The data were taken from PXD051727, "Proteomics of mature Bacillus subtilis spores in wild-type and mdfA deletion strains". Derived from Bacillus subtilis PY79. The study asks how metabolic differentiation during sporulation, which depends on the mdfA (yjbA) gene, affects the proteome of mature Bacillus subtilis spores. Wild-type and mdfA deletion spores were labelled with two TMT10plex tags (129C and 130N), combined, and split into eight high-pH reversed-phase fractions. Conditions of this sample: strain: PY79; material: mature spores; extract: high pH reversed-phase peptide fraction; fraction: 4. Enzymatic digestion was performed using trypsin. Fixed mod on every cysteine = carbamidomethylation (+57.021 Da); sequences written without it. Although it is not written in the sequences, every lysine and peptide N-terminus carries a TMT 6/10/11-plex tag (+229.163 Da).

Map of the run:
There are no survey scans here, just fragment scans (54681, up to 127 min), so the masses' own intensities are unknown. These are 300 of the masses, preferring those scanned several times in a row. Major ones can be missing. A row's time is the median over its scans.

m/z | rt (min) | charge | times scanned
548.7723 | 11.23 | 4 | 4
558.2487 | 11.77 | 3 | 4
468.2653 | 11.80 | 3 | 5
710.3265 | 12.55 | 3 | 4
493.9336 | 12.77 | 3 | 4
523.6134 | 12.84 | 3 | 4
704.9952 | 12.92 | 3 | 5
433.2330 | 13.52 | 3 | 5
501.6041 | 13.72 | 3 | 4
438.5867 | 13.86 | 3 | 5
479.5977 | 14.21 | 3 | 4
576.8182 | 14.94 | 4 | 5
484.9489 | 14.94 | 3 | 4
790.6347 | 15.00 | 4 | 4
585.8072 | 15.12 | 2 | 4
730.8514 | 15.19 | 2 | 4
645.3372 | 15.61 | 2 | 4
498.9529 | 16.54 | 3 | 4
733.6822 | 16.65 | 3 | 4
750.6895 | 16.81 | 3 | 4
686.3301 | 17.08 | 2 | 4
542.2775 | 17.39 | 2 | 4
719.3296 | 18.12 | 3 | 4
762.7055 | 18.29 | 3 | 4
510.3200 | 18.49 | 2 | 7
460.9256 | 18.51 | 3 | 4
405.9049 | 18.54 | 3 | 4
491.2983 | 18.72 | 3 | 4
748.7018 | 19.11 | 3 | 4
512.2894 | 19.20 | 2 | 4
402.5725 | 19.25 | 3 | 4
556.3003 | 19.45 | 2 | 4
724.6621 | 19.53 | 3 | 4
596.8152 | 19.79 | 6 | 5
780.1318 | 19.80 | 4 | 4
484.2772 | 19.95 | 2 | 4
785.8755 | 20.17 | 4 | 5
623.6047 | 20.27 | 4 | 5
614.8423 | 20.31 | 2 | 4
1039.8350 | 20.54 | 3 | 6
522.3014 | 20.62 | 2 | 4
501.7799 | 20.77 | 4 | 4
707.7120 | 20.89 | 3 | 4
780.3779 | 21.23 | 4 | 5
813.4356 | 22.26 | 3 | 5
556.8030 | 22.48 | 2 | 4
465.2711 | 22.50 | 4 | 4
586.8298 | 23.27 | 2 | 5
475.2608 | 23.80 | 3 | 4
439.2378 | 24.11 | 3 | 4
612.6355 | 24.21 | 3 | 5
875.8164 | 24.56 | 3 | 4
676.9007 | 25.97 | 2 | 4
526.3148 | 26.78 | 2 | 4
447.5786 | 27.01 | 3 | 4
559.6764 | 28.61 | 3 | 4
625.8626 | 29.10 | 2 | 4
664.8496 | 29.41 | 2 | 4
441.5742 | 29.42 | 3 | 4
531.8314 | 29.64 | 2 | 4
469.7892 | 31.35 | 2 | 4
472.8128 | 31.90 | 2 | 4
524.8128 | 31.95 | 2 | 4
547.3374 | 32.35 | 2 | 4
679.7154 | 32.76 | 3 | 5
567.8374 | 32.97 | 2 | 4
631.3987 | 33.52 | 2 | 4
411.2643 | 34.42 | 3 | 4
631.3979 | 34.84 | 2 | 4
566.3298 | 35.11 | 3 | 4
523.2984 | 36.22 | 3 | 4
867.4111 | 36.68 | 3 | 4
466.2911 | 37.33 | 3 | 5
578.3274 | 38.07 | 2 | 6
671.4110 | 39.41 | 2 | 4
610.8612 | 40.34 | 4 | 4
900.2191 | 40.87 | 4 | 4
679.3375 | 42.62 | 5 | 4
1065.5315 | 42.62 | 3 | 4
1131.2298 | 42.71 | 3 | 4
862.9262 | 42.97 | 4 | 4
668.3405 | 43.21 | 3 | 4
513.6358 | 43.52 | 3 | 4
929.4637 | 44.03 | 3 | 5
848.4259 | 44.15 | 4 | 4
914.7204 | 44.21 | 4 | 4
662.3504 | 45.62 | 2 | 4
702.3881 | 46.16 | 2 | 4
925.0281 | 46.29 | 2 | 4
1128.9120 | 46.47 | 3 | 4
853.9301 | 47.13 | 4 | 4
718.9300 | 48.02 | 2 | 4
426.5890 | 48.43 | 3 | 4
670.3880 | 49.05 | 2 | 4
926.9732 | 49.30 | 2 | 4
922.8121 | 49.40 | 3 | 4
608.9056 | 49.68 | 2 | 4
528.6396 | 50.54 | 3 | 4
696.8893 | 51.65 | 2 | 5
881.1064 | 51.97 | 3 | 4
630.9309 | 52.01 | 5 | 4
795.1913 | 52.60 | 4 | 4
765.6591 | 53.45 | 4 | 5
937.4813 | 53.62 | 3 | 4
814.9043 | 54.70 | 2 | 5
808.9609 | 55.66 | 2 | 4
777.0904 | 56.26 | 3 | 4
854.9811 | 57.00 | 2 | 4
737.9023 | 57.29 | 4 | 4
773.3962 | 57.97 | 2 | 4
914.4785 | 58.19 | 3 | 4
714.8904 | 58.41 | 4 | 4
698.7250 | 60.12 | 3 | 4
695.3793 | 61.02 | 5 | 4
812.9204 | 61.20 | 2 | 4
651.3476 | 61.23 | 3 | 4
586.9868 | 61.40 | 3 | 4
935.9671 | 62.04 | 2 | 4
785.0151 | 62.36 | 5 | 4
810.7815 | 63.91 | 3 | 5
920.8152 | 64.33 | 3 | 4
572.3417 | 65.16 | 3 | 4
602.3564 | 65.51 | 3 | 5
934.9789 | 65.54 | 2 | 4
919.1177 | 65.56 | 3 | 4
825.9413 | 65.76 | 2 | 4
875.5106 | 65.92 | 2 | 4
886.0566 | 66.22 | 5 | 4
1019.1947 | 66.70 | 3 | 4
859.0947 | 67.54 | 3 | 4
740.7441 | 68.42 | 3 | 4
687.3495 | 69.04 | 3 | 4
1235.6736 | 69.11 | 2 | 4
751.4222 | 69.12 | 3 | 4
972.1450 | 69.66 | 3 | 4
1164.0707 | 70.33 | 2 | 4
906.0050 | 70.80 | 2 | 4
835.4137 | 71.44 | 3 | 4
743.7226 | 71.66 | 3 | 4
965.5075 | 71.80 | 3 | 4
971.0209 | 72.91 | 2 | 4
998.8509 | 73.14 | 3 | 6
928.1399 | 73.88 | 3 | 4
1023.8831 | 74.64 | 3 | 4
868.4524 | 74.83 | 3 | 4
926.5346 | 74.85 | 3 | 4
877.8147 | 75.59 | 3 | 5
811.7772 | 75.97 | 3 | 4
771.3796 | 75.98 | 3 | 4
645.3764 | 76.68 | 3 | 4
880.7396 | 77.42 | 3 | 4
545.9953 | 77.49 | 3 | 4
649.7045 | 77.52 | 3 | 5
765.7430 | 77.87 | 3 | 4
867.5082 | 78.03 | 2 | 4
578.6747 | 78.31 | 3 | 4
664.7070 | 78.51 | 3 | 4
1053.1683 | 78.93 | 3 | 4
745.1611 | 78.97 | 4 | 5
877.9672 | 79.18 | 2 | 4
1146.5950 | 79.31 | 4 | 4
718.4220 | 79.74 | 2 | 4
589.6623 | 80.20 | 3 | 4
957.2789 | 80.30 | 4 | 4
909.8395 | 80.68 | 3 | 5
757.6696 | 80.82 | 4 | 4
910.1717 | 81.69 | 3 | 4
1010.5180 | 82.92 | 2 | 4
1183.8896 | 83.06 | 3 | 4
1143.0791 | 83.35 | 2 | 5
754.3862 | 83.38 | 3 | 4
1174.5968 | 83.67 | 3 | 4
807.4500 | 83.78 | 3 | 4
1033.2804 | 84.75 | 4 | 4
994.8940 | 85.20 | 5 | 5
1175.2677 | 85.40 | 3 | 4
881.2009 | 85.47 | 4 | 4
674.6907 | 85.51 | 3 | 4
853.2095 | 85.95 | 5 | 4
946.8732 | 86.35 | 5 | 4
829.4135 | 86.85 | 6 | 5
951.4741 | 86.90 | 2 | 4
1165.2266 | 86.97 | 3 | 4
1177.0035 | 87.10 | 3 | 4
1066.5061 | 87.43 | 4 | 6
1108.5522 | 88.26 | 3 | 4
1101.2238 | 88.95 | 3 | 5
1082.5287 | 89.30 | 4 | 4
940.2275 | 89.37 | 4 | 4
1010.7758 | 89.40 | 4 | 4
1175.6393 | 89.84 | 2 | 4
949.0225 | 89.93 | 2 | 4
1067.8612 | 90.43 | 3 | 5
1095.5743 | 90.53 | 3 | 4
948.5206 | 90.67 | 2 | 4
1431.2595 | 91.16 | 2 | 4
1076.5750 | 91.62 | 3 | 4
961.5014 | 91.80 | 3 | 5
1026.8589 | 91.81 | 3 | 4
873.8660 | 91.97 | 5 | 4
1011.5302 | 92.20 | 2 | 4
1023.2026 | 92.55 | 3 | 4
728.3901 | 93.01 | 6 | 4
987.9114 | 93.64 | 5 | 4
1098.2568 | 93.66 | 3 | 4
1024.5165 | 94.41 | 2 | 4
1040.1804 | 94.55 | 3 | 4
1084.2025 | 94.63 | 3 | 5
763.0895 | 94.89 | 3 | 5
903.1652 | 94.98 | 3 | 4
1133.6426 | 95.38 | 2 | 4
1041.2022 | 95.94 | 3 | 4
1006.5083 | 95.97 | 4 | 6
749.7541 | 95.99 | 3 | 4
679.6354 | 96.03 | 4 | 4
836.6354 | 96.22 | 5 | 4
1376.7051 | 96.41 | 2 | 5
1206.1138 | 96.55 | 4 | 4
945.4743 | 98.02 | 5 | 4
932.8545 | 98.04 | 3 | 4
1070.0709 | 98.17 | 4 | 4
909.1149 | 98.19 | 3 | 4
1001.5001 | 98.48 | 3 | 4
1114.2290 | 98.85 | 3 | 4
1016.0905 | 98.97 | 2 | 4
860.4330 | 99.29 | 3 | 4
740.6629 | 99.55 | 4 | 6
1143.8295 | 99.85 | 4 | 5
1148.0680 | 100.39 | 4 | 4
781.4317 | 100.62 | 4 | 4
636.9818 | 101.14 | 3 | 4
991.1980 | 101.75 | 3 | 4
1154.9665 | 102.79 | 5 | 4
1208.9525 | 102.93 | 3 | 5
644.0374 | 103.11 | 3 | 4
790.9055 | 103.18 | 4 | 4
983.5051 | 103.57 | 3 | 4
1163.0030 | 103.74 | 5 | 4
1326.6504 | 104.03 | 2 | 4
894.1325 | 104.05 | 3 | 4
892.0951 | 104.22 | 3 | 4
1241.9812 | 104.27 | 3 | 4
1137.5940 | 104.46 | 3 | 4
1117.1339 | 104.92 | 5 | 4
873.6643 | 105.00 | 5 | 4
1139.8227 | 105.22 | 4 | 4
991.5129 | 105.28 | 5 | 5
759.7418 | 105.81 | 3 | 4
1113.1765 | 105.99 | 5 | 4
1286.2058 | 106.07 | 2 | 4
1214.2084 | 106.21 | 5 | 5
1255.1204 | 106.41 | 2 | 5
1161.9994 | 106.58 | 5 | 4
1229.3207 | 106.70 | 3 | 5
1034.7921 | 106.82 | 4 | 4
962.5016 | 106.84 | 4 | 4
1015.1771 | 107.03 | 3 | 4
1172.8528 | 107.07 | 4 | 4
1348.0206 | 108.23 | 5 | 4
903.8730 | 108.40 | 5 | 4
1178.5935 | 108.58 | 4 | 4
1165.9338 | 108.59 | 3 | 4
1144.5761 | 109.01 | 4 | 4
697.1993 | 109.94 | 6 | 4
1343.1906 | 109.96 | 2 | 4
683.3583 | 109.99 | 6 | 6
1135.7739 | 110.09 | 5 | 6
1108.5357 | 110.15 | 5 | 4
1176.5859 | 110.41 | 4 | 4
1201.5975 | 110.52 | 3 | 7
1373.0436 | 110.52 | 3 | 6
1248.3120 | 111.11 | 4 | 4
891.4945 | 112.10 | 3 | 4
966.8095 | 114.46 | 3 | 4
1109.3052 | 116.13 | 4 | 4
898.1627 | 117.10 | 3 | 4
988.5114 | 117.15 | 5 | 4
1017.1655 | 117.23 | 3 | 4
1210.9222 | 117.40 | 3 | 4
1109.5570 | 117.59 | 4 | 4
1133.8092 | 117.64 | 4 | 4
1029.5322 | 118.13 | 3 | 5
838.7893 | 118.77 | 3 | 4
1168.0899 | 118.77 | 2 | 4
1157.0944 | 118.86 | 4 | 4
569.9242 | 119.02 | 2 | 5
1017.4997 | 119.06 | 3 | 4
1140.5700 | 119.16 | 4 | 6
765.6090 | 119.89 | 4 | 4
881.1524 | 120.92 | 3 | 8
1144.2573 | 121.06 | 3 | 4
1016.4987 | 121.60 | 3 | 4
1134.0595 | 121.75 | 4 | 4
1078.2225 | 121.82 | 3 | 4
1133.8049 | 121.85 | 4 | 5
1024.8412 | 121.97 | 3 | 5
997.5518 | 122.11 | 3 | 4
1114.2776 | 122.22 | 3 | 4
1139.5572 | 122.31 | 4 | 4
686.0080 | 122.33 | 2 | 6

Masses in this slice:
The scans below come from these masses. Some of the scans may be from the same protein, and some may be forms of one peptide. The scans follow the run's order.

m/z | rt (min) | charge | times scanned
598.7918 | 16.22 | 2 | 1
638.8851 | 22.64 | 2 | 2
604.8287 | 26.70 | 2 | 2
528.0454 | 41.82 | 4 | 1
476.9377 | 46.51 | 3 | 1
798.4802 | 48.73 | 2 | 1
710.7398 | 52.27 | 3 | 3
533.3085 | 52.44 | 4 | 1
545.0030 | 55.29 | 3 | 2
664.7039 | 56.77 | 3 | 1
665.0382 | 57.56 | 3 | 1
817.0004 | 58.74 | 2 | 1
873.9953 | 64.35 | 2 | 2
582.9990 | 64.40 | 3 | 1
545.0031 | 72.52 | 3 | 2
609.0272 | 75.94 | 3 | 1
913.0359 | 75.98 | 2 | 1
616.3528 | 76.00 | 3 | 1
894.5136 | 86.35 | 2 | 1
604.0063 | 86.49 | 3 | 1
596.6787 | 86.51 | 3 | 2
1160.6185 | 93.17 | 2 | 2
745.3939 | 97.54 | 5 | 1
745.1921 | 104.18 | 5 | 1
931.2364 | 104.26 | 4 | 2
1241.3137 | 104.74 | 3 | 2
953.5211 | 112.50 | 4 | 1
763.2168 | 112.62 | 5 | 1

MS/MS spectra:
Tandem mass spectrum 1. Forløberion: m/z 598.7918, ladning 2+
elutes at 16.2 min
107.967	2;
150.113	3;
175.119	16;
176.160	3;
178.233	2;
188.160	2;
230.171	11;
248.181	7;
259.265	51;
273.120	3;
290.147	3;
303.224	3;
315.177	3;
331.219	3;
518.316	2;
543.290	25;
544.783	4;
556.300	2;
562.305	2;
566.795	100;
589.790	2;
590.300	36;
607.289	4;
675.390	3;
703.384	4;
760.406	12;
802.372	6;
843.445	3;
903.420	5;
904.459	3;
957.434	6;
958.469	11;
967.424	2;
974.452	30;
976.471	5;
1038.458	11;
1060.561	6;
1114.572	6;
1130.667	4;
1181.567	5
Assigned peaks: 175.12 [y1] | 290.15 [y2] | 607.29 [y5] | 331.22 [b1] | 590.30 [b4] | 703.38 [b5] | 760.41 [b6] | 273.12 [y2-NH3] | 543.29 [y5-CH4SO] | 802.37 [y8-CH4SO] | 843.45 [b7-CH4SO] | 958.47 [b8-CH4SO] | 303.22 [a1] | 562.31 [a4] | 675.39 [a5] | 566.80 [parent-CH4SO++] | 589.79 [parent-H2O++] | 230.17 [tag ion]
Assignment: TGSDLGM(+15.99)DR
Probability correct: 99%
Protein: Uridylate kinase (pyrH, O31749)

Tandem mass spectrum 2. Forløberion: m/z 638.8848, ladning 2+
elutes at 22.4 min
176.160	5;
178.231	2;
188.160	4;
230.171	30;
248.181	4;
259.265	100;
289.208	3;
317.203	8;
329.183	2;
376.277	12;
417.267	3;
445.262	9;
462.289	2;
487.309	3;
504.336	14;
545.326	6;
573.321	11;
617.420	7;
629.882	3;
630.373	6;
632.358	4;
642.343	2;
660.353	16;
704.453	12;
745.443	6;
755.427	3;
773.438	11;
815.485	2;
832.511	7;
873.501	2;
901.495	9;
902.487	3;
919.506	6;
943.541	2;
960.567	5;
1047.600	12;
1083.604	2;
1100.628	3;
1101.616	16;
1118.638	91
Assigned peaks: 376.28 [y1] | 504.34 [y2] | 617.42 [y3] | 704.45 [y4] | 832.51 [y5] | 960.57 [y6] | 317.20 [b1] | 445.26 [b2] | 573.32 [b3] | 660.35 [b4] | 773.44 [b5] | 901.50 [b6] | 487.31 [y2-NH3] | 815.49 [y5-NH3] | 943.54 [y6-NH3] | 642.34 [b4-H2O] | 755.43 [b5-H2O] | 289.21 [a1] | 417.27 [a2] | 545.33 [a3] | 632.36 [a4] | 745.44 [a5] | 873.50 [a6] | 629.88 [parent-H2O++] | 630.37 [parent-NH3++] | 329.18 [QSI internal] | 230.17 [tag ion]
Assignment: SQQSIQK
Probability correct: 99%
Protein: Pyruvate carboxylase (pyc, Q9KWU4)

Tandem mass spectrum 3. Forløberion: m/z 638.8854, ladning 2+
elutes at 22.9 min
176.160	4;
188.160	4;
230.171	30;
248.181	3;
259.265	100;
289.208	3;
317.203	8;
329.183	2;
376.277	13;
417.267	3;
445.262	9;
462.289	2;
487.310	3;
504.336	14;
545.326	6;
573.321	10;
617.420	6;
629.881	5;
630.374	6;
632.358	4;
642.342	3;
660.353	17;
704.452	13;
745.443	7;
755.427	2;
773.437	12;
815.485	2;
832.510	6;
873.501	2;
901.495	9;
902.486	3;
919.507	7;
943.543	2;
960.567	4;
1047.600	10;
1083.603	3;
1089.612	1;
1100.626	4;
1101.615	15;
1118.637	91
Same precursor as scan 2. Shared peaks include that scan's b5, b6, y1, y2, y3, y4, y5 and y6.
Assigned peaks: 376.28 [y1] | 504.34 [y2] | 617.42 [y3] | 704.45 [y4] | 832.51 [y5] | 960.57 [y6] | 317.20 [b1] | 445.26 [b2] | 573.32 [b3] | 660.35 [b4] | 773.44 [b5] | 901.50 [b6] | 487.31 [y2-NH3] | 815.49 [y5-NH3] | 943.54 [y6-NH3] | 642.34 [b4-H2O] | 755.43 [b5-H2O] | 289.21 [a1] | 417.27 [a2] | 545.33 [a3] | 632.36 [a4] | 745.44 [a5] | 873.50 [a6] | 629.88 [parent-H2O++] | 630.37 [parent-NH3++] | 329.18 [QSI internal] | 230.17 [tag ion]
Assignment: SQQSIQK
Probability correct: 99%
Protein: Pyruvate carboxylase (pyc, Q9KWU4)

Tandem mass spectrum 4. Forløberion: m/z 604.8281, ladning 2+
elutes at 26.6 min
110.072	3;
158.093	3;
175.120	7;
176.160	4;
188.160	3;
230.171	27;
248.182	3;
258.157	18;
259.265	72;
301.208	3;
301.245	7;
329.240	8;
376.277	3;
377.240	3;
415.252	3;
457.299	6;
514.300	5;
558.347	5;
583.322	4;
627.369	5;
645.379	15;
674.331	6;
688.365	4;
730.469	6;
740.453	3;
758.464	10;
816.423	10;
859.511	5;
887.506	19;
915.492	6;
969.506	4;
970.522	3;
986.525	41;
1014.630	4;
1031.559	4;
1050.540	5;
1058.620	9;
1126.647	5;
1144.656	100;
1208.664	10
Assigned peaks: 175.12 [y1] | 329.24 [b1] | 457.30 [b2] | 558.35 [b3] | 645.38 [b4] | 758.46 [b5] | 887.51 [b6] | 158.09 [y1-NH3] | 258.16 [y2-CH4SO] | 688.37 [y6-CH4SO] | 816.42 [y7-CH4SO] | 627.37 [b4-H2O] | 740.45 [b5-H2O] | 301.25 [a1] | 730.47 [a5] | 859.51 [a6] | 230.17 [tag ion]
Assignment: VQTSIEM(+15.99)R
Probability correct: 99%
Protein: Uridylate kinase (pyrH, O31749)

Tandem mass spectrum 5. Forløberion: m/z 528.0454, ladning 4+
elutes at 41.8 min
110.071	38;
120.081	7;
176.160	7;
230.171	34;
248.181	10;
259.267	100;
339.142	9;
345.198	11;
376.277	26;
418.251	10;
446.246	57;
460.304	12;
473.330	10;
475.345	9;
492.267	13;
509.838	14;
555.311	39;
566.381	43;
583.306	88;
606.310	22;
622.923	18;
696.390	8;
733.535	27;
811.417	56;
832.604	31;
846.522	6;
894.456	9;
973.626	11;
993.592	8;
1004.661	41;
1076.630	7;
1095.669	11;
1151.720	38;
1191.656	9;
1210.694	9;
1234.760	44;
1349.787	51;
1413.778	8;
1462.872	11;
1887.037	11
Assigned peaks: 376.28 [y1] | 475.35 [y2] | 832.60 [y3] | 1004.66 [y5] | 1151.72 [y6] | 1413.78 [y8] | 555.31 [y10+++] | 446.25 [b2] | 583.31 [b3] | 696.39 [b4] | 811.42 [b5] | 1234.76 [y7-CH4SO] | 1349.79 [y8-CH4SO] | 1462.87 [y9-CH4SO] | 894.46 [b6-CH4SO] | 418.25 [a2] | 110.07 [imm(H)] | 120.08 [imm(F)] | 230.17 [tag ion]
Assignment: SEHLDM(+15.99)FGDKVK
Probability correct: 99%
Protein: Pyruvate carboxylase (pyc, Q9KWU4)

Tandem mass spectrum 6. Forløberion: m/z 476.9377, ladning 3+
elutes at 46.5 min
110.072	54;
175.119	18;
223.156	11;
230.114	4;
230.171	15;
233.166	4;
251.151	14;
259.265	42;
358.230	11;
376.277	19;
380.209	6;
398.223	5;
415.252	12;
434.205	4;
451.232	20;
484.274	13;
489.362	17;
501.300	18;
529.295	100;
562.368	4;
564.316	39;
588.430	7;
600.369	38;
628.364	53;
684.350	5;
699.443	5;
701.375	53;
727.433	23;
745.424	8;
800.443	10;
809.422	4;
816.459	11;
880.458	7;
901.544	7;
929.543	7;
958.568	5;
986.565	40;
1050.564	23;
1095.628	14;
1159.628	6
Assigned peaks: 175.12 [y1] | 451.23 [y3] | 564.32 [y4] | 701.38 [y5] | 800.44 [y6] | 358.23 [b1] | 415.25 [b2] | 529.30 [b3] | 628.36 [b4] | 727.43 [b5] | 434.21 [y3-NH3] | 684.35 [y5-NH3] | 398.22 [b2-NH3] | 501.30 [a3] | 600.37 [a4] | 699.44 [a5] | 223.16 [HL-CO internal] | 251.15 [HL internal] | 110.07 [imm(H)] | 230.17 [tag ion]
Assignment: QGNVVHLFER picked at isotope +1
Probability correct: 99%
Protein: Pyruvate carboxylase (pyc, Q9KWU4)

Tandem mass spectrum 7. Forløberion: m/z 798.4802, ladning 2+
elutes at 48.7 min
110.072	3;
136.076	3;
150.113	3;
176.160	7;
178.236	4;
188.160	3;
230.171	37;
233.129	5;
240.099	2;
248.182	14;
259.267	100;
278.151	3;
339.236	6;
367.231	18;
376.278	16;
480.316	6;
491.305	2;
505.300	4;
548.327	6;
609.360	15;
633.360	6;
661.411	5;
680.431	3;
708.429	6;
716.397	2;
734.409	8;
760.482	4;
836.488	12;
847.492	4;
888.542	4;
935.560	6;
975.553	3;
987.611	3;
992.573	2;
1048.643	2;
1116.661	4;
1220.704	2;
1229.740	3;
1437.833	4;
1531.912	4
Assigned peaks: 376.28 [y1] | 491.31 [y2] | 548.33 [y3] | 661.41 [y4] | 760.48 [y5] | 888.54 [y6] | 987.61 [y7] | 1116.66 [y8] | 1229.74 [y9] | 367.23 [b1] | 480.32 [b2] | 609.36 [b3] | 708.43 [b4] | 836.49 [b5] | 935.56 [b6] | 1048.64 [b7] | 1220.70 [b9] | 339.24 [a1] | 680.43 [a4] | 110.07 [imm(H)] | 230.17 [tag ion]
Assignment: HIEVQVIGDK
Probability correct: 99%
Protein: Pyruvate carboxylase (pyc, Q9KWU4)

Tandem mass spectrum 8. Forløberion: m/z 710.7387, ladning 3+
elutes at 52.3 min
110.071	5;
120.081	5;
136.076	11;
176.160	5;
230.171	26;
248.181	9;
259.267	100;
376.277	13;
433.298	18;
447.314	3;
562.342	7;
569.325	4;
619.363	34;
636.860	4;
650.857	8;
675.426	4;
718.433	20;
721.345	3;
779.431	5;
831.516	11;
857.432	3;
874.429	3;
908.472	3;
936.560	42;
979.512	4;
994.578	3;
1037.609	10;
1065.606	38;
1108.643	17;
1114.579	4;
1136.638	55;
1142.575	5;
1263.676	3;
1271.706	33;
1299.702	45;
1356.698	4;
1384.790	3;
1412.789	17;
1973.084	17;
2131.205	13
Assigned peaks: 376.28 [y1] | 433.30 [y2] | 562.34 [y3] | 619.36 [y4] | 718.43 [y5] | 831.52 [y6] | 994.58 [y7] | 936.56 [b4] | 1065.61 [b5] | 1136.64 [b6] | 1299.70 [b7] | 1412.79 [b8] | 1037.61 [a5] | 1108.64 [a6] | 1271.71 [a7] | 1384.79 [a8] | 136.08 [imm(Y)] | 230.17 [tag ion]
Assignment: YKADEAYLVGEGK
Probability correct: 99%
Protein: Pyruvate carboxylase (pyc, Q9KWU4)

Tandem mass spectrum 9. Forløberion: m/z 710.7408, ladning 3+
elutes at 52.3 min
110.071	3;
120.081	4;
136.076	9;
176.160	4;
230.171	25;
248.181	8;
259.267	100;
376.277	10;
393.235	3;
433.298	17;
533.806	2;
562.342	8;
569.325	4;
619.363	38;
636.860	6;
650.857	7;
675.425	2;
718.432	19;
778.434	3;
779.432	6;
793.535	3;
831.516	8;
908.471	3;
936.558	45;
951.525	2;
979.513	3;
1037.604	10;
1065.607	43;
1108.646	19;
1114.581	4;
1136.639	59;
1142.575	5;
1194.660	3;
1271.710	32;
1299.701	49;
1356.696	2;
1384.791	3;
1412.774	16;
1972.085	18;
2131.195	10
Same precursor as scan 8 and at about the same time. The peaks in common include scan 8's b6, b7, y1, y2, y3, y4, y5 and y6.
Assigned peaks: 376.28 [y1] | 433.30 [y2] | 562.34 [y3] | 619.36 [y4] | 718.43 [y5] | 831.52 [y6] | 1194.66 [y9] | 393.24 [b1] | 936.56 [b4] | 1065.61 [b5] | 1136.64 [b6] | 1299.70 [b7] | 793.54 [a3] | 1037.60 [a5] | 1108.65 [a6] | 1271.71 [a7] | 136.08 [imm(Y)] | 230.17 [tag ion]
Assignment: YKADEAYLVGEGK
Probability correct: 99%
Protein: Pyruvate carboxylase (pyc, Q9KWU4)

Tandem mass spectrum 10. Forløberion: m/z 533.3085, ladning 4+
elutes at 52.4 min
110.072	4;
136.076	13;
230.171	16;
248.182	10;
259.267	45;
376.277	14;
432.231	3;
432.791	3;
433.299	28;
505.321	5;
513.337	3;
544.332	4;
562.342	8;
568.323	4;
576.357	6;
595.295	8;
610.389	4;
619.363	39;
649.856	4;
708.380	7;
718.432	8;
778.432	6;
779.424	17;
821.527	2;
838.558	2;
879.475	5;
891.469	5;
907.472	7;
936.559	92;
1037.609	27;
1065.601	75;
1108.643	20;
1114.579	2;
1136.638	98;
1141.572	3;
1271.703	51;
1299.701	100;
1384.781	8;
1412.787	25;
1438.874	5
The same neutral mass as scan 9, in a different charge state and at about the same time. Recurring here: that scan's b5, b6, b7, y1, y2, y3, y4 and y5.
Assigned peaks: 376.28 [y1] | 433.30 [y2] | 562.34 [y3] | 619.36 [y4] | 718.43 [y5] | 821.53 [b3] | 936.56 [b4] | 1065.60 [b5] | 1136.64 [b6] | 1299.70 [b7] | 1412.79 [b8] | 544.33 [y3-H2O] | 1037.61 [a5] | 1108.64 [a6] | 1271.70 [a7] | 136.08 [imm(Y)] | 230.17 [tag ion]
Assignment: YKADEAYLVGEGK
Probability correct: 99%
Protein: Pyruvate carboxylase (pyc, Q9KWU4)

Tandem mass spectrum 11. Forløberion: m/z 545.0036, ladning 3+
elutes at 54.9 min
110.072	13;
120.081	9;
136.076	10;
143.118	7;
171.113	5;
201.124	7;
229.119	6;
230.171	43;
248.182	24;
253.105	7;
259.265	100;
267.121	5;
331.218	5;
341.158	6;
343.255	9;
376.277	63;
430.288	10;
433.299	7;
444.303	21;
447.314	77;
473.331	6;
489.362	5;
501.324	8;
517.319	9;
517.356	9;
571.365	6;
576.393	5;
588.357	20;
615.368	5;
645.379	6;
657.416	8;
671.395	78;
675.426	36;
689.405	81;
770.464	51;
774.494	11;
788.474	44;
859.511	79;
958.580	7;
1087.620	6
Assigned peaks: 376.28 [y1] | 447.31 [y2] | 675.43 [y4] | 774.49 [y5] | 331.22 [b1] | 430.29 [b2] | 517.32 [b3] | 588.36 [b4] | 689.41 [b5] | 788.47 [b6] | 859.51 [b7] | 958.58 [b8] | 1087.62 [b9] | 657.42 [y4-H2O] | 671.40 [b5-H2O] | 770.46 [b6-H2O] | 143.12 [VA-CO internal] | 171.11 [VA internal] | 201.12 [TV internal] | 229.12 [VE internal] | 230.17 [tag ion]
Assignment: TVSATVAVEVAK
Probability correct: 99%
Protein: NAD-dependent malic enzyme 3 (malS, O34389)

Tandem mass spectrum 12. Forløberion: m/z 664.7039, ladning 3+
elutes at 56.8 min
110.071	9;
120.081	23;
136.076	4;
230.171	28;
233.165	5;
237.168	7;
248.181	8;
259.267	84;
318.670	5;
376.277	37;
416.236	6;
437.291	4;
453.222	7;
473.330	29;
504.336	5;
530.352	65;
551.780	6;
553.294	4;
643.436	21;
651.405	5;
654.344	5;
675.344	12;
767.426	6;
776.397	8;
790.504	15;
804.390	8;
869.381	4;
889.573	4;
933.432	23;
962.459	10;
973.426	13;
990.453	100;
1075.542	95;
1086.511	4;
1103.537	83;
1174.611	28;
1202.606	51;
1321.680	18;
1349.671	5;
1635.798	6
Assigned peaks: 376.28 [y1] | 473.33 [y2] | 237.17 [y2++] | 530.35 [y3] | 643.44 [y4] | 790.50 [y5] | 889.57 [y6] | 675.34 [b3] | 804.39 [b4] | 933.43 [b5] | 990.45 [b6] | 1103.54 [b7] | 1202.61 [b8] | 1349.67 [b9] | 973.43 [b6-NH3] | 1086.51 [b7-NH3] | 776.40 [a4] | 962.46 [a6] | 1075.54 [a7] | 1174.61 [a8] | 1321.68 [a9] | 120.08 [imm(F)] | 230.17 [tag ion]
Assignment: RCEEEGIVFIGPK
Probability correct: 99%
Protein: Pyruvate carboxylase (pyc, Q9KWU4)

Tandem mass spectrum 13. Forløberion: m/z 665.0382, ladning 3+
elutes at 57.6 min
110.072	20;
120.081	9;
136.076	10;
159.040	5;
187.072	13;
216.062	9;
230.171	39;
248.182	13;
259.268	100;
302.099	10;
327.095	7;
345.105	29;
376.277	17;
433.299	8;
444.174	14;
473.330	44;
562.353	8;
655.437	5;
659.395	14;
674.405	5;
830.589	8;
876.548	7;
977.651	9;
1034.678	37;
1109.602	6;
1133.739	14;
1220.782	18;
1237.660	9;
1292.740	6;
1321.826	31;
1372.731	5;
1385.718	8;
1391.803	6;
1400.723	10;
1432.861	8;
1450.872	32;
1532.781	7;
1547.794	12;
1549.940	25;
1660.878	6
Assigned peaks: 376.28 [y1] | 473.33 [y2] | 659.40 [y10++] | 120.08 [imm(F)] | 230.17 [tag ion]
Assignment: RCEEEGIVFIGPK picked at isotope +1
Probability correct: 45%
Protein: Pyruvate carboxylase (pyc, Q9KWU4), if the peptide is right

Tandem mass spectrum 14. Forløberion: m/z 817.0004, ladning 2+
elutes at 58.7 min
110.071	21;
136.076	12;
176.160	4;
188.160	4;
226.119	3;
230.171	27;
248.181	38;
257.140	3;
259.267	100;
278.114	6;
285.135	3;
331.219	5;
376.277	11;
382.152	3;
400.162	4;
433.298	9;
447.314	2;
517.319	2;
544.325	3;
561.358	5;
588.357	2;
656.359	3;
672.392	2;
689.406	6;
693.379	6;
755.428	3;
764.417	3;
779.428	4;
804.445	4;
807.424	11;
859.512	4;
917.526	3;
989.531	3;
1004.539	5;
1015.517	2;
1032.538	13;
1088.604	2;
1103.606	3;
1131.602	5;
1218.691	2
Same neutral mass as scan 11, at another charge, but 4 min later. Recurring here: that scan's b1, b3, b4, b5, b7, y1 and y2.
Assigned peaks: 376.28 [y1] | 447.31 [y2] | 331.22 [b1] | 517.32 [b3] | 588.36 [b4] | 689.41 [b5] | 859.51 [b7] | 230.17 [tag ion]
Assignment: TVSATVAVEVAK
Probability correct: 90%
Protein: NAD-dependent malic enzyme 3 (malS, O34389)

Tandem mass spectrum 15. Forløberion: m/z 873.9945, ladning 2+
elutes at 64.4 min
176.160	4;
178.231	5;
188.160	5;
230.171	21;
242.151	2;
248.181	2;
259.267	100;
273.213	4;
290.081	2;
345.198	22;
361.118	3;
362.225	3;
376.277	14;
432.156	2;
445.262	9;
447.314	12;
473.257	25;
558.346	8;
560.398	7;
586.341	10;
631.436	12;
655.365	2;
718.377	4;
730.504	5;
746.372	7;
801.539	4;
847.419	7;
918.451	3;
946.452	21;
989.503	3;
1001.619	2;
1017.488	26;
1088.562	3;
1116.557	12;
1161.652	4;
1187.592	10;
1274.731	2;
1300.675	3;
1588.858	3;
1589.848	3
Assigned peaks: 376.28 [y1] | 447.31 [y2] | 560.40 [y3] | 631.44 [y4] | 730.50 [y5] | 801.54 [y6] | 1001.62 [y8] | 1161.65 [y9] | 1274.73 [y10] | 345.20 [b1] | 473.26 [b2] | 586.34 [b3] | 746.37 [b4] | 946.45 [b6] | 1017.49 [b7] | 1116.56 [b8] | 1187.59 [b9] | 1300.68 [b10] | 445.26 [a2] | 558.35 [a3] | 718.38 [a4] | 918.45 [a6] | 1088.56 [a8] | 242.15 [QI internal] | 290.08 [CE internal] | 361.12 [CEA internal] | 432.16 [CEAA internal] | 230.17 [tag ion]
Assignment: DQICEAAVALAK
Probability correct: 99%
Protein: Pyruvate carboxylase (pyc, Q9KWU4)

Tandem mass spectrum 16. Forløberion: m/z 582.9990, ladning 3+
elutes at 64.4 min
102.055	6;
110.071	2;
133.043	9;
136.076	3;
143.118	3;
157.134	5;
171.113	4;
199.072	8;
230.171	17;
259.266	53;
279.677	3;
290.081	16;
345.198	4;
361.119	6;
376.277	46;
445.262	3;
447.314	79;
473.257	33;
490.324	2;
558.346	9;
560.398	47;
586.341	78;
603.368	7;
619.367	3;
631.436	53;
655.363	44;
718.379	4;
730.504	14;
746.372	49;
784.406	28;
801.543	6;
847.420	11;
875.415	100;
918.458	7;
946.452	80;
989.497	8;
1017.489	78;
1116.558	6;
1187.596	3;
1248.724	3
The same neutral mass as scan 15, in a different charge state and at about the same time. Recurring here: scan 15's b8, b9, y1, y2, y3, y4, y5 and y6.
Assigned peaks: 376.28 [y1] | 447.31 [y2] | 560.40 [y3] | 631.44 [y4] | 730.50 [y5] | 801.54 [y6] | 345.20 [b1] | 473.26 [b2] | 586.34 [b3] | 746.37 [b4] | 875.42 [b5] | 946.45 [b6] | 1017.49 [b7] | 1116.56 [b8] | 1187.60 [b9] | 445.26 [a2] | 558.35 [a3] | 718.38 [a4] | 847.42 [a5] | 918.46 [a6] | 989.50 [a7] | 143.12 [AV-CO internal] | 171.11 [AV internal] | 290.08 [CE internal] | 361.12 [CEA internal] | 102.06 [imm(E)] | 133.04 [imm(C(cam))] | 230.17 [tag ion]
Assignment: DQICEAAVALAK
Probability correct: 99%
Protein: Pyruvate carboxylase (pyc, Q9KWU4)

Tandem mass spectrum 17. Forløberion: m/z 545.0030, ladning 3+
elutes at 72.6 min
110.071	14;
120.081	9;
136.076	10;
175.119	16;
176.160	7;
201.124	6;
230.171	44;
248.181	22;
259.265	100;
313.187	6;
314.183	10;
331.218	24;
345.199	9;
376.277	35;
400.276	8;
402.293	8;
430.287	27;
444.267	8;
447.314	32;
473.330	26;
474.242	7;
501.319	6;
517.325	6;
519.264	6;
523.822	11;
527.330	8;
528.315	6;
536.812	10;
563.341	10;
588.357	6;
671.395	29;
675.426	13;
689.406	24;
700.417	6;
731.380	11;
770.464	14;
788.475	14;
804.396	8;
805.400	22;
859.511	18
Same neutral mass as scan 14, at another charge, but 14 min later. Shared peaks include scan 14's b1, b3, b4, b5, b7, y1 and y2.
Assigned peaks: 376.28 [y1] | 447.31 [y2] | 675.43 [y4] | 331.22 [b1] | 430.29 [b2] | 517.33 [b3] | 588.36 [b4] | 689.41 [b5] | 788.48 [b6] | 859.51 [b7] | 671.40 [b5-H2O] | 770.46 [b6-H2O] | 402.29 [a2] | 230.17 [tag ion]
Assignment: TVSATVAVEVAK
Probability correct: 99%
Protein: NAD-dependent malic enzyme 3 (malS, O34389)

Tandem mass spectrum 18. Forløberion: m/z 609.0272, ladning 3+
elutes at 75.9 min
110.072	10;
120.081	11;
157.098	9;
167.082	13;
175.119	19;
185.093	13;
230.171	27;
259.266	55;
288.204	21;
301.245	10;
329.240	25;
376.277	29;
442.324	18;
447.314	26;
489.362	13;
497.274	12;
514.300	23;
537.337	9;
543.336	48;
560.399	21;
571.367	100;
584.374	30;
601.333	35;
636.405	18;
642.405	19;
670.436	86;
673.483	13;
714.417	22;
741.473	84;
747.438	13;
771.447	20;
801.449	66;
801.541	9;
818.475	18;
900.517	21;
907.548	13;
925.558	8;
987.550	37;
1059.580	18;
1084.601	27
Assigned peaks: 175.12 [y1] | 288.20 [y2] | 514.30 [y4] | 601.33 [y5] | 714.42 [y6] | 801.45 [y7] | 900.52 [y8] | 987.55 [y9] | 1084.60 [y10] | 329.24 [b1] | 442.32 [b2] | 571.37 [b3] | 670.44 [b4] | 741.47 [b5] | 925.56 [b7] | 497.27 [y4-NH3] | 907.55 [b7-H2O] | 301.25 [a1] | 157.10 [PS-CO internal] | 167.08 [PS-H2O internal] | 185.09 [PS internal] | 230.17 [tag ion]
Assignment: VIEVAPSVSLSPELR
Probability correct: 99%
Protein: Pyruvate carboxylase (pyc, Q9KWU4)

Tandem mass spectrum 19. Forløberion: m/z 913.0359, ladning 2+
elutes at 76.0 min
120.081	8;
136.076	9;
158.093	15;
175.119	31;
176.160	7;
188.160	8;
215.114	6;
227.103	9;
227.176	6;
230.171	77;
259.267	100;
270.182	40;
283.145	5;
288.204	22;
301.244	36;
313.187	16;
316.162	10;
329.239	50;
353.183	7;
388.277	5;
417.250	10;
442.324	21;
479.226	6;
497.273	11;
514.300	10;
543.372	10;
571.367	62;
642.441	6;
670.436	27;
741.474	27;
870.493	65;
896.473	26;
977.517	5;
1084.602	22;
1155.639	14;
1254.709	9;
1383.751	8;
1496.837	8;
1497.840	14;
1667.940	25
The same neutral mass as scan 18, at another charge and at about the same time. Recurring here: that scan's b2, b3, b4, b5, y1, y2, y4 and y10.
Assigned peaks: 175.12 [y1] | 288.20 [y2] | 417.25 [y3] | 514.30 [y4] | 1084.60 [y10] | 1155.64 [y11] | 1254.71 [y12] | 1383.75 [y13] | 1496.84 [y14] | 329.24 [b1] | 442.32 [b2] | 571.37 [b3] | 670.44 [b4] | 741.47 [b5] | 158.09 [y1-NH3] | 497.27 [y4-NH3] | 301.24 [a1] | 543.37 [a3] | 642.44 [a4] | 227.10 [PE internal] | 230.17 [tag ion] | 1497.84 [y14 13C]
Assignment: VIEVAPSVSLSPELR
Probability correct: 99%
Protein: Pyruvate carboxylase (pyc, Q9KWU4)

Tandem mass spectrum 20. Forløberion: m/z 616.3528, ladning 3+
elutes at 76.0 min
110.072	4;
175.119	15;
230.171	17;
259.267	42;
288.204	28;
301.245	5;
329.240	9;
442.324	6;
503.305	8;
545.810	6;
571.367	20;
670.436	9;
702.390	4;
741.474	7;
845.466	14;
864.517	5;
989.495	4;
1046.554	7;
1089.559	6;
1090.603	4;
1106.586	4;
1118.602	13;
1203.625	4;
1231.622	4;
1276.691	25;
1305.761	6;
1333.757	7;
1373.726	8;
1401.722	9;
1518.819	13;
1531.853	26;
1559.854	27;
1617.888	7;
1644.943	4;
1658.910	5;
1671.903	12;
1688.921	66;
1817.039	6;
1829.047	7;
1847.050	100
Assigned peaks: none
Assignment: unidentified

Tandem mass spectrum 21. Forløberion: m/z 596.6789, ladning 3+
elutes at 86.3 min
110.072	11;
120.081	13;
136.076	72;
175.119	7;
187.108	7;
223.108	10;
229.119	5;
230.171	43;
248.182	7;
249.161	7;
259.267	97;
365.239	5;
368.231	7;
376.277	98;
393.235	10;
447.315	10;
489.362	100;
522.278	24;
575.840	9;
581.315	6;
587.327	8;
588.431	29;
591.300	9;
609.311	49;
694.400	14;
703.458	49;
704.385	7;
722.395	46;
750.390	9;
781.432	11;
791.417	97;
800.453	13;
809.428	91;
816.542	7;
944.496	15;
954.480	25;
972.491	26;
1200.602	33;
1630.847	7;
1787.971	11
Assigned peaks: 376.28 [y1] | 489.36 [y2] | 588.43 [y3] | 703.46 [y4] | 816.54 [y5] | 393.24 [b1] | 522.28 [b2] | 609.31 [b3] | 722.40 [b4] | 809.43 [b5] | 972.49 [b6] | 1200.60 [b8] | 591.30 [b3-H2O] | 704.39 [b4-H2O] | 791.42 [b5-H2O] | 954.48 [b6-H2O] | 365.24 [a1] | 581.32 [a3] | 694.40 [a4] | 781.43 [a5] | 944.50 [a6] | 229.12 [LD internal] | 136.08 [imm(Y)] | 230.17 [tag ion]
Assignment: YESLSYLDVLK
Probability correct: 99%
Protein: Uridylate kinase (pyrH, O31749)

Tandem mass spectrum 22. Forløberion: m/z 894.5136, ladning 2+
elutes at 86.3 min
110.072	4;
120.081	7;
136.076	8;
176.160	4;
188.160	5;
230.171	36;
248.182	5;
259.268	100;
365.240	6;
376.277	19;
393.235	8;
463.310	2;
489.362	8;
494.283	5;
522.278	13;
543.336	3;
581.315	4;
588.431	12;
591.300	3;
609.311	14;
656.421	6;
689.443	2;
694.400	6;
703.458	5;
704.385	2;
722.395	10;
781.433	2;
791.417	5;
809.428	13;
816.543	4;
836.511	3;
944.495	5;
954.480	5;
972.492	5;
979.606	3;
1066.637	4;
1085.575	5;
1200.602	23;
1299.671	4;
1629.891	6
The same neutral mass as scan 21, in a different charge state and at about the same time. The peaks in common include scan 21's b5, b6, b8, y1, y2, y3, y4 and y5.
Assigned peaks: 376.28 [y1] | 489.36 [y2] | 588.43 [y3] | 703.46 [y4] | 816.54 [y5] | 979.61 [y6] | 1066.64 [y7] | 393.24 [b1] | 522.28 [b2] | 609.31 [b3] | 722.40 [b4] | 809.43 [b5] | 972.49 [b6] | 1085.58 [b7] | 1200.60 [b8] | 1299.67 [b9] | 591.30 [b3-H2O] | 704.39 [b4-H2O] | 791.42 [b5-H2O] | 954.48 [b6-H2O] | 365.24 [a1] | 494.28 [a2] | 581.32 [a3] | 694.40 [a4] | 781.43 [a5] | 944.50 [a6] | 136.08 [imm(Y)] | 230.17 [tag ion]
Assignment: YESLSYLDVLK
Probability correct: 99%
Protein: Uridylate kinase (pyrH, O31749)

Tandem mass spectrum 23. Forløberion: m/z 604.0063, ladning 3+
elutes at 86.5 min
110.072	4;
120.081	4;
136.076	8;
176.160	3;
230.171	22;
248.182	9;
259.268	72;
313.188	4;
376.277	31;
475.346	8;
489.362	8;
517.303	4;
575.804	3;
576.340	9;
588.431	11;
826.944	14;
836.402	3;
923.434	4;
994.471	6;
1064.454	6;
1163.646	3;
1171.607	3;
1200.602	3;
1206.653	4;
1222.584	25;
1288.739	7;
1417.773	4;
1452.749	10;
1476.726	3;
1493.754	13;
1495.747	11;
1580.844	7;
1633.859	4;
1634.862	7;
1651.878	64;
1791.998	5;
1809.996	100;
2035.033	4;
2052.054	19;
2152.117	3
Relative to scan 21, this peptide measures about 21.98 Da heavier. The peaks in common include scan 21's y1, y2 and y3. Shifted by that mass: that scan's b8 to 1222.58.
Assigned peaks: 376.28 [y1] | 489.36 [y2] | 588.43 [y3] | 1288.74 [y9] | 1417.77 [y10] | 1222.58 [b8] | 136.08 [imm(Y)] | 230.17 [tag ion]
Assignment: YESLSYLDVLK, carrying a sodium ion in place of a proton (+21.982 Da) at an undetermined site
Probability correct: 90%
Protein: Uridylate kinase (pyrH, O31749)

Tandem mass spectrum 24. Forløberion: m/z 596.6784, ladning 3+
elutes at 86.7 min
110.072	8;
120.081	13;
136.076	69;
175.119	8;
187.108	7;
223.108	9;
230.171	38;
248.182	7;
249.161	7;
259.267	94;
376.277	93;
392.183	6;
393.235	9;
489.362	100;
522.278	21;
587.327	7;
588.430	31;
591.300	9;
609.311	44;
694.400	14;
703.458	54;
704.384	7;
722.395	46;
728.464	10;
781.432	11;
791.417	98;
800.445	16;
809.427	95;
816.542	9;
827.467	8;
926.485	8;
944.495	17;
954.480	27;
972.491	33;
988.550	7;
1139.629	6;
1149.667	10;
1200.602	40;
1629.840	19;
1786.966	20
Same neutral mass as scan 22, at another charge and at about the same time. Shared peaks include that scan's b5, b6, b8, y1, y2, y3, y4 and y5.
Assigned peaks: 376.28 [y1] | 489.36 [y2] | 588.43 [y3] | 703.46 [y4] | 816.54 [y5] | 393.24 [b1] | 522.28 [b2] | 609.31 [b3] | 722.40 [b4] | 809.43 [b5] | 972.49 [b6] | 1200.60 [b8] | 591.30 [b3-H2O] | 704.38 [b4-H2O] | 791.42 [b5-H2O] | 954.48 [b6-H2O] | 694.40 [a4] | 781.43 [a5] | 944.50 [a6] | 392.18 [YLD internal] | 136.08 [imm(Y)] | 230.17 [tag ion]
Assignment: YESLSYLDVLK
Probability correct: 99%
Protein: Uridylate kinase (pyrH, O31749)

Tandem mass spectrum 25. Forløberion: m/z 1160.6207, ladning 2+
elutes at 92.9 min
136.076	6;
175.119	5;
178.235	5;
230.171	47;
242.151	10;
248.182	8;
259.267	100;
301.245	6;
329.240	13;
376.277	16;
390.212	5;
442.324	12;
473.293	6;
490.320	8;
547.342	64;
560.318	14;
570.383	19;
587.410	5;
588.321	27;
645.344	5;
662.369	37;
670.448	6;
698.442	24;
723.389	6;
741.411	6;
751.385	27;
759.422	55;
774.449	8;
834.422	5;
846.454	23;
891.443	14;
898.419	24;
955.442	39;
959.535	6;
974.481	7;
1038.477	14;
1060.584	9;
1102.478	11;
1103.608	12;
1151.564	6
Assigned peaks: 175.12 [y1] | 390.21 [y3] | 560.32 [y5] | 774.45 [y7] | 1103.61 [y10] | 329.24 [b1] | 301.25 [a1] | 230.17 [tag ion]
Assignment: VM(+15.99)NSLALQDSLETLGIQSR
Probability correct: 80%
Protein: Uridylate kinase (pyrH, O31749), if the peptide is right

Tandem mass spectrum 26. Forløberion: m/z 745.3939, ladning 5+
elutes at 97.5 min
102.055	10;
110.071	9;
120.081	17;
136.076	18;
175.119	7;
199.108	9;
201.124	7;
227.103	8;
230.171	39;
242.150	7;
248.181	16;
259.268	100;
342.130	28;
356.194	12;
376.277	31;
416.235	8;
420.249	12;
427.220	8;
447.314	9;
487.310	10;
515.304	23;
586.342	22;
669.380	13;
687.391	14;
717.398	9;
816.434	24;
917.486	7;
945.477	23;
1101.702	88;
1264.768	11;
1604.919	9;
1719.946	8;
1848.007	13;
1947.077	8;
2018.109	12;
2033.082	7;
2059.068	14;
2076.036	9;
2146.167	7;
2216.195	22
Assigned peaks: 175.12 [y1] | 1101.70 [y7] | 1264.77 [y8] | 416.24 [b2] | 515.30 [b3] | 586.34 [b4] | 687.39 [b5] | 816.43 [b6] | 945.48 [b7] | 1604.92 [y11-CH4SO] | 1719.95 [y12-CH4SO] | 1848.01 [y13-CH4SO] | 1947.08 [y14-CH4SO] | 2018.11 [y15-CH4SO] | 2146.17 [y16-CH4SO] | 669.38 [b5-H2O] | 487.31 [a3] | 917.49 [a7] | 342.13 [PED internal] | 102.06 [imm(E)] | 136.08 [imm(Y)] | 230.17 [tag ion]
Assignment: EGVATEEPEDIIQAVQDAM(+15.99)WYPVYKPIR picked at isotope +1
Probability correct: 75%
Other candidates: EGVATEEPEDIIQAVQDAMW(+15.99)YPVYKPIR picked at isotope +1 (10%)
Protein: NAD-dependent malic enzyme 3 (malS, O34389)

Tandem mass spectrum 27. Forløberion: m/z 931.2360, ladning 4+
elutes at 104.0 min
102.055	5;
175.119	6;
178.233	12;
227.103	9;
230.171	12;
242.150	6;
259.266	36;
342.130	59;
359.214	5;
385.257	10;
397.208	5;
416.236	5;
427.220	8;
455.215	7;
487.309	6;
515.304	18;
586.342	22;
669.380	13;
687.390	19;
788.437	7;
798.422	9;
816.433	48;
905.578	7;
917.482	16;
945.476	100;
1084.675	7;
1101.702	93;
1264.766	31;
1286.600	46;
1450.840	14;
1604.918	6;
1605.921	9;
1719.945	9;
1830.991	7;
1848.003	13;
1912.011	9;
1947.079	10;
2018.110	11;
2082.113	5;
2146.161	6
Assigned peaks: 175.12 [y1] | 385.26 [y3] | 905.58 [y5] | 1101.70 [y7] | 1264.77 [y8] | 1450.84 [y9] | 1912.01 [y13] | 2082.11 [y15] | 359.21 [b1] | 416.24 [b2] | 515.30 [b3] | 586.34 [b4] | 687.39 [b5] | 816.43 [b6] | 945.48 [b7] | 1286.60 [b10] | 1084.68 [y7-NH3] | 1604.92 [y11-CH4SO] | 1719.95 [y12-CH4SO] | 1848.00 [y13-CH4SO] | 1947.08 [y14-CH4SO] | 2018.11 [y15-CH4SO] | 2146.16 [y16-CH4SO] | 669.38 [b5-H2O] | 798.42 [b6-H2O] | 487.31 [a3] | 788.44 [a6] | 917.48 [a7] | 227.10 [EP internal] | 242.15 [IQ internal] | 342.13 [PED internal] | 455.22 [PEDI internal] | 102.06 [imm(E)] | 230.17 [tag ion] | 1605.92 [y11-CH4SO 13C]
Assignment: EGVATEEPEDIIQAVQDAM(+15.99)WYPVYKPIR
Probability correct: 99%
Protein: NAD-dependent malic enzyme 3 (malS, O34389)

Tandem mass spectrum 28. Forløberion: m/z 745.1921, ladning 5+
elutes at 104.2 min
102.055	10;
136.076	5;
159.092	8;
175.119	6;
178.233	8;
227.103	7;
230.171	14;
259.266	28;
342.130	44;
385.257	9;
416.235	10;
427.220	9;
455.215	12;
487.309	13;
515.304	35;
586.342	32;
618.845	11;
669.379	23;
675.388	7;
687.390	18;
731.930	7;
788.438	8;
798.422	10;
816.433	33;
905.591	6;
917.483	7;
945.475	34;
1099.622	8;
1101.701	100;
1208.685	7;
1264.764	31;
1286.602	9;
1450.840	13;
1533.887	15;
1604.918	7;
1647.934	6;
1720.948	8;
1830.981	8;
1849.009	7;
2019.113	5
Same neutral mass as scan 27, at another charge and at about the same time. Recurring here: scan 27's b6, b7, b10, y1, y3, y7, y8 and y9.
Assigned peaks: 175.12 [y1] | 385.26 [y3] | 1101.70 [y7] | 1264.76 [y8] | 1450.84 [y9] | 416.24 [b2] | 515.30 [b3] | 586.34 [b4] | 687.39 [b5] | 816.43 [b6] | 945.48 [b7] | 1286.60 [b10] | 1533.89 [y10-CH4SO] | 1604.92 [y11-CH4SO] | 669.38 [b5-H2O] | 798.42 [b6-H2O] | 487.31 [a3] | 788.44 [a6] | 917.48 [a7] | 227.10 [EP internal] | 342.13 [PED internal] | 455.22 [PEDI internal] | 102.06 [imm(E)] | 136.08 [imm(Y)] | 159.09 [imm(W)] | 230.17 [tag ion]
Assignment: EGVATEEPEDIIQAVQDAM(+15.99)WYPVYKPIR
Probability correct: 90%
Protein: NAD-dependent malic enzyme 3 (malS, O34389)

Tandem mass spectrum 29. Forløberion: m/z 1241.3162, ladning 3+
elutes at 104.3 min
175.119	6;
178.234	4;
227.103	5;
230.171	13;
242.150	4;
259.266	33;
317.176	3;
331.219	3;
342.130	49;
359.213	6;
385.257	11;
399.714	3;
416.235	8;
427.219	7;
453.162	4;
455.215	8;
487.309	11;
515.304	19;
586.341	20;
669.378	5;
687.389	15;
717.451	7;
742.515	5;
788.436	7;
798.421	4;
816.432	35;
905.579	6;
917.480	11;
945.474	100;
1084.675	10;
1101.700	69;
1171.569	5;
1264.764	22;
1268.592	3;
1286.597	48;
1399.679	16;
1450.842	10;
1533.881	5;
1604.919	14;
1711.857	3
The same neutral mass as scan 28, at another charge and at about the same time. Recurring here: scan 28's b6, b7, b10, y1, y3, y7, y8 and y9.
Assigned peaks: 175.12 [y1] | 385.26 [y3] | 742.52 [y4] | 905.58 [y5] | 1101.70 [y7] | 1264.76 [y8] | 1450.84 [y9] | 359.21 [b1] | 416.24 [b2] | 515.30 [b3] | 586.34 [b4] | 687.39 [b5] | 816.43 [b6] | 945.47 [b7] | 1171.57 [b9] | 1286.60 [b10] | 1399.68 [b11] | 1711.86 [b14] | 1084.68 [y7-NH3] | 1533.88 [y10-CH4SO] | 1604.92 [y11-CH4SO] | 669.38 [b5-H2O] | 798.42 [b6-H2O] | 1268.59 [b10-H2O] | 331.22 [a1] | 487.31 [a3] | 788.44 [a6] | 917.48 [a7] | 227.10 [EP internal] | 242.15 [IQ internal] | 342.13 [PED internal] | 455.22 [PEDI internal] | 717.45 [PVYK internal] | 230.17 [tag ion]
Assignment: EGVATEEPEDIIQAVQDAM(+15.99)WYPVYKPIR
Probability correct: 99%
Protein: NAD-dependent malic enzyme 3 (malS, O34389)

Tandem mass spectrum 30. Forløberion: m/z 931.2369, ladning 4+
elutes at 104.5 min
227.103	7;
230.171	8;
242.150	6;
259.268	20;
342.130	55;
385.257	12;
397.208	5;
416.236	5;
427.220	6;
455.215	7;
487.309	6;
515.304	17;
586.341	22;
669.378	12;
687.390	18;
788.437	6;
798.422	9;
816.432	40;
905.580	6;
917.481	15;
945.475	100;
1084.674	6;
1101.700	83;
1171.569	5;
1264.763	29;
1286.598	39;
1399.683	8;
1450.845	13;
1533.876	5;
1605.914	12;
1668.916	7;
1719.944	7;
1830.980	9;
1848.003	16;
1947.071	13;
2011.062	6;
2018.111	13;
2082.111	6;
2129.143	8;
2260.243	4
Same precursor as scan 27. The peaks in common include that scan's b7, b10, y3, y5, y7, y8, y9 and y15.
Assigned peaks: 385.26 [y3] | 905.58 [y5] | 1101.70 [y7] | 1264.76 [y8] | 1450.85 [y9] | 1668.92 [y11] | 2011.06 [y14] | 2082.11 [y15] | 416.24 [b2] | 515.30 [b3] | 586.34 [b4] | 687.39 [b5] | 816.43 [b6] | 945.48 [b7] | 1171.57 [b9] | 1286.60 [b10] | 1399.68 [b11] | 1084.67 [y7-NH3] | 1533.88 [y10-CH4SO] | 1719.94 [y12-CH4SO] | 1848.00 [y13-CH4SO] | 1947.07 [y14-CH4SO] | 2018.11 [y15-CH4SO] | 669.38 [b5-H2O] | 798.42 [b6-H2O] | 487.31 [a3] | 788.44 [a6] | 917.48 [a7] | 227.10 [EP internal] | 242.15 [IQ internal] | 342.13 [PED internal] | 455.22 [PEDI internal] | 230.17 [tag ion]
Assignment: EGVATEEPEDIIQAVQDAM(+15.99)WYPVYKPIR
Probability correct: 99%
Protein: NAD-dependent malic enzyme 3 (malS, O34389)

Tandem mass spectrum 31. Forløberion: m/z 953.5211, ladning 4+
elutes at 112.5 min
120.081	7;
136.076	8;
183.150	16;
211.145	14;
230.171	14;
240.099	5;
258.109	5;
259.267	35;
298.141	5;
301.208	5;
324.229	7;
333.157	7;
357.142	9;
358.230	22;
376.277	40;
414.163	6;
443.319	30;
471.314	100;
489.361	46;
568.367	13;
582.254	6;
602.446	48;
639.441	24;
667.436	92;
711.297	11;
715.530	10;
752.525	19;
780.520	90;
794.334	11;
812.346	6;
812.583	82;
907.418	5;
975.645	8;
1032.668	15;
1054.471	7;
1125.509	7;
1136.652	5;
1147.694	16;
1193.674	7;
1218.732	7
Assigned peaks: 376.28 [y1] | 489.36 [y2] | 602.45 [y3] | 715.53 [y4] | 812.58 [y5] | 975.65 [y6] | 1032.67 [y7] | 1147.69 [y8] | 1218.73 [y9] | 301.21 [b1] | 358.23 [b2] | 471.31 [b3] | 568.37 [b4] | 667.44 [b5] | 780.52 [b6] | 1136.65 [b10] | 1193.67 [b11] | 443.32 [a3] | 639.44 [a5] | 752.53 [a6] | 183.15 [IP-CO internal] | 211.15 [IP internal] | 240.10 [EQ-H2O internal] | 258.11 [EQ internal] | 298.14 [PAE internal] | 324.23 [PII internal] | 333.16 [QFG internal] | 357.14 [PGSD internal] | 414.16 [PGSDG internal] | 120.08 [imm(F)] | 136.08 [imm(Y)] | 230.17 [tag ion]
Assignment: AGIPVIPGSDGPAETLEAVEQFGQAN(+0.98)GYPIIIK
Probability correct: 90%
Protein: Pyruvate carboxylase (pyc, Q9KWU4)

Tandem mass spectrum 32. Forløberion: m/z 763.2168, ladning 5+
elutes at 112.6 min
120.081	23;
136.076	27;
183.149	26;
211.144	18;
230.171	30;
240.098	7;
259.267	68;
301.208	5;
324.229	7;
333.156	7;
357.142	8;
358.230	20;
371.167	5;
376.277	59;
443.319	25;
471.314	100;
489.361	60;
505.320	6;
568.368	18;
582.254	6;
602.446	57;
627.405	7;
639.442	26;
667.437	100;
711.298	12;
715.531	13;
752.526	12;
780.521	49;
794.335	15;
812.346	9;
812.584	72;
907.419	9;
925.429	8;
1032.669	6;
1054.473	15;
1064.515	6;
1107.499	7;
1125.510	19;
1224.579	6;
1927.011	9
Assigned peaks: 376.28 [y1] | 489.36 [y2] | 602.45 [y3] | 715.53 [y4] | 812.58 [y5] | 1032.67 [y7] | 301.21 [b1] | 358.23 [b2] | 471.31 [b3] | 568.37 [b4] | 667.44 [b5] | 780.52 [b6] | 443.32 [a3] | 639.44 [a5] | 752.53 [a6] | 183.15 [IP-CO internal] | 211.14 [IP internal] | 324.23 [PII internal] | 333.16 [QFG internal] | 357.14 [PGSD internal] | 120.08 [imm(F)] | 136.08 [imm(Y)] | 230.17 [tag ion]
Assignment: AGIPVIPGSDGPAETLEAVEQFGQAN(+0.98)GYPIIIK picked at isotope +1
Probability correct: 75%
Protein: Pyruvate carboxylase (pyc, Q9KWU4), if the peptide is right

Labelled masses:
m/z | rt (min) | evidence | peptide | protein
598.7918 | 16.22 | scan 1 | TGSDLGM(+15.99)DR | pyrH
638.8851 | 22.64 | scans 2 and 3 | SQQSIQK | pyc
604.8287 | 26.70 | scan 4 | VQTSIEM(+15.99)R | pyrH
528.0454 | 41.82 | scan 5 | SEHLDM(+15.99)FGDKVK | pyc
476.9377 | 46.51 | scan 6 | QGNVVHLFER picked at isotope +1 | pyc
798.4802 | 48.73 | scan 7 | HIEVQVIGDK | pyc
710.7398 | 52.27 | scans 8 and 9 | YKADEAYLVGEGK | pyc
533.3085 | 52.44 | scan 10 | YKADEAYLVGEGK | pyc
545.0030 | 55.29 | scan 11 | TVSATVAVEVAK | malS
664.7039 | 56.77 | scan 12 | RCEEEGIVFIGPK | pyc
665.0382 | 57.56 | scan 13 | RCEEEGIVFIGPK picked at isotope +1 (only a guess) | pyc, if the peptide is right
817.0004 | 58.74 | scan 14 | TVSATVAVEVAK | malS
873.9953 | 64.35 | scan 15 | DQICEAAVALAK | pyc
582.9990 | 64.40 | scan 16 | DQICEAAVALAK | pyc
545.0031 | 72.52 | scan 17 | TVSATVAVEVAK | malS
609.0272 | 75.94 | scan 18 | VIEVAPSVSLSPELR | pyc
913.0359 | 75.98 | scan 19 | VIEVAPSVSLSPELR | pyc
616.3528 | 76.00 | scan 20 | no label | -
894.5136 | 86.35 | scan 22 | YESLSYLDVLK | pyrH
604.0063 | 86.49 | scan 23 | YESLSYLDVLK with a sodium ion in place of a proton (+21.982 Da); the site is not settled | pyrH
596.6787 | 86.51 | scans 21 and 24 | YESLSYLDVLK | pyrH
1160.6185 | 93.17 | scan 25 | VM(+15.99)NSLALQDSLETLGIQSR (uncertain) | pyrH, if the peptide is right
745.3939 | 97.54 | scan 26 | EGVATEEPEDIIQAVQDAM(+15.99)WYPVYKPIR picked at isotope +1 (site uncertain) | malS
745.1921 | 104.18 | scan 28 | EGVATEEPEDIIQAVQDAM(+15.99)WYPVYKPIR | malS
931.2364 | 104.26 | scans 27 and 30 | EGVATEEPEDIIQAVQDAM(+15.99)WYPVYKPIR | malS
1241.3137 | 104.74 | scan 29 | EGVATEEPEDIIQAVQDAM(+15.99)WYPVYKPIR | malS
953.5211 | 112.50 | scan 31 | AGIPVIPGSDGPAETLEAVEQFGQAN(+0.98)GYPIIIK | pyc
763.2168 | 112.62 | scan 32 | AGIPVIPGSDGPAETLEAVEQFGQAN(+0.98)GYPIIIK picked at isotope +1 (uncertain) | pyc, if the peptide is right

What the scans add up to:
- Scans 1, 4, 21, 22, 23 and 24: 3 peptides of Uridylate kinase (pyrH, O31749). These scans cover residues 62-70, 101-108 and 182-192 of its 240 residues. Scan 25 may belong here too.
- Scans 2, 3, 5, 6, 7, 8, 9, 10, 12, 15, 16, 18, 19 and 31: 9 peptides of Pyruvate carboxylase (pyc, Q9KWU4). These scans cover residues 2-8, 47-59, 99-123, 131-163, 213-232 and 243-269 of its 1148 residues. Scans 13 and 32 may belong here too.
- Scans 11, 14, 17, 26, 27, 28, 29 and 30: 2 peptides of NAD-dependent malic enzyme 3 (malS, O34389). These scans cover residues 521-532 and 537-564 of its 566 residues.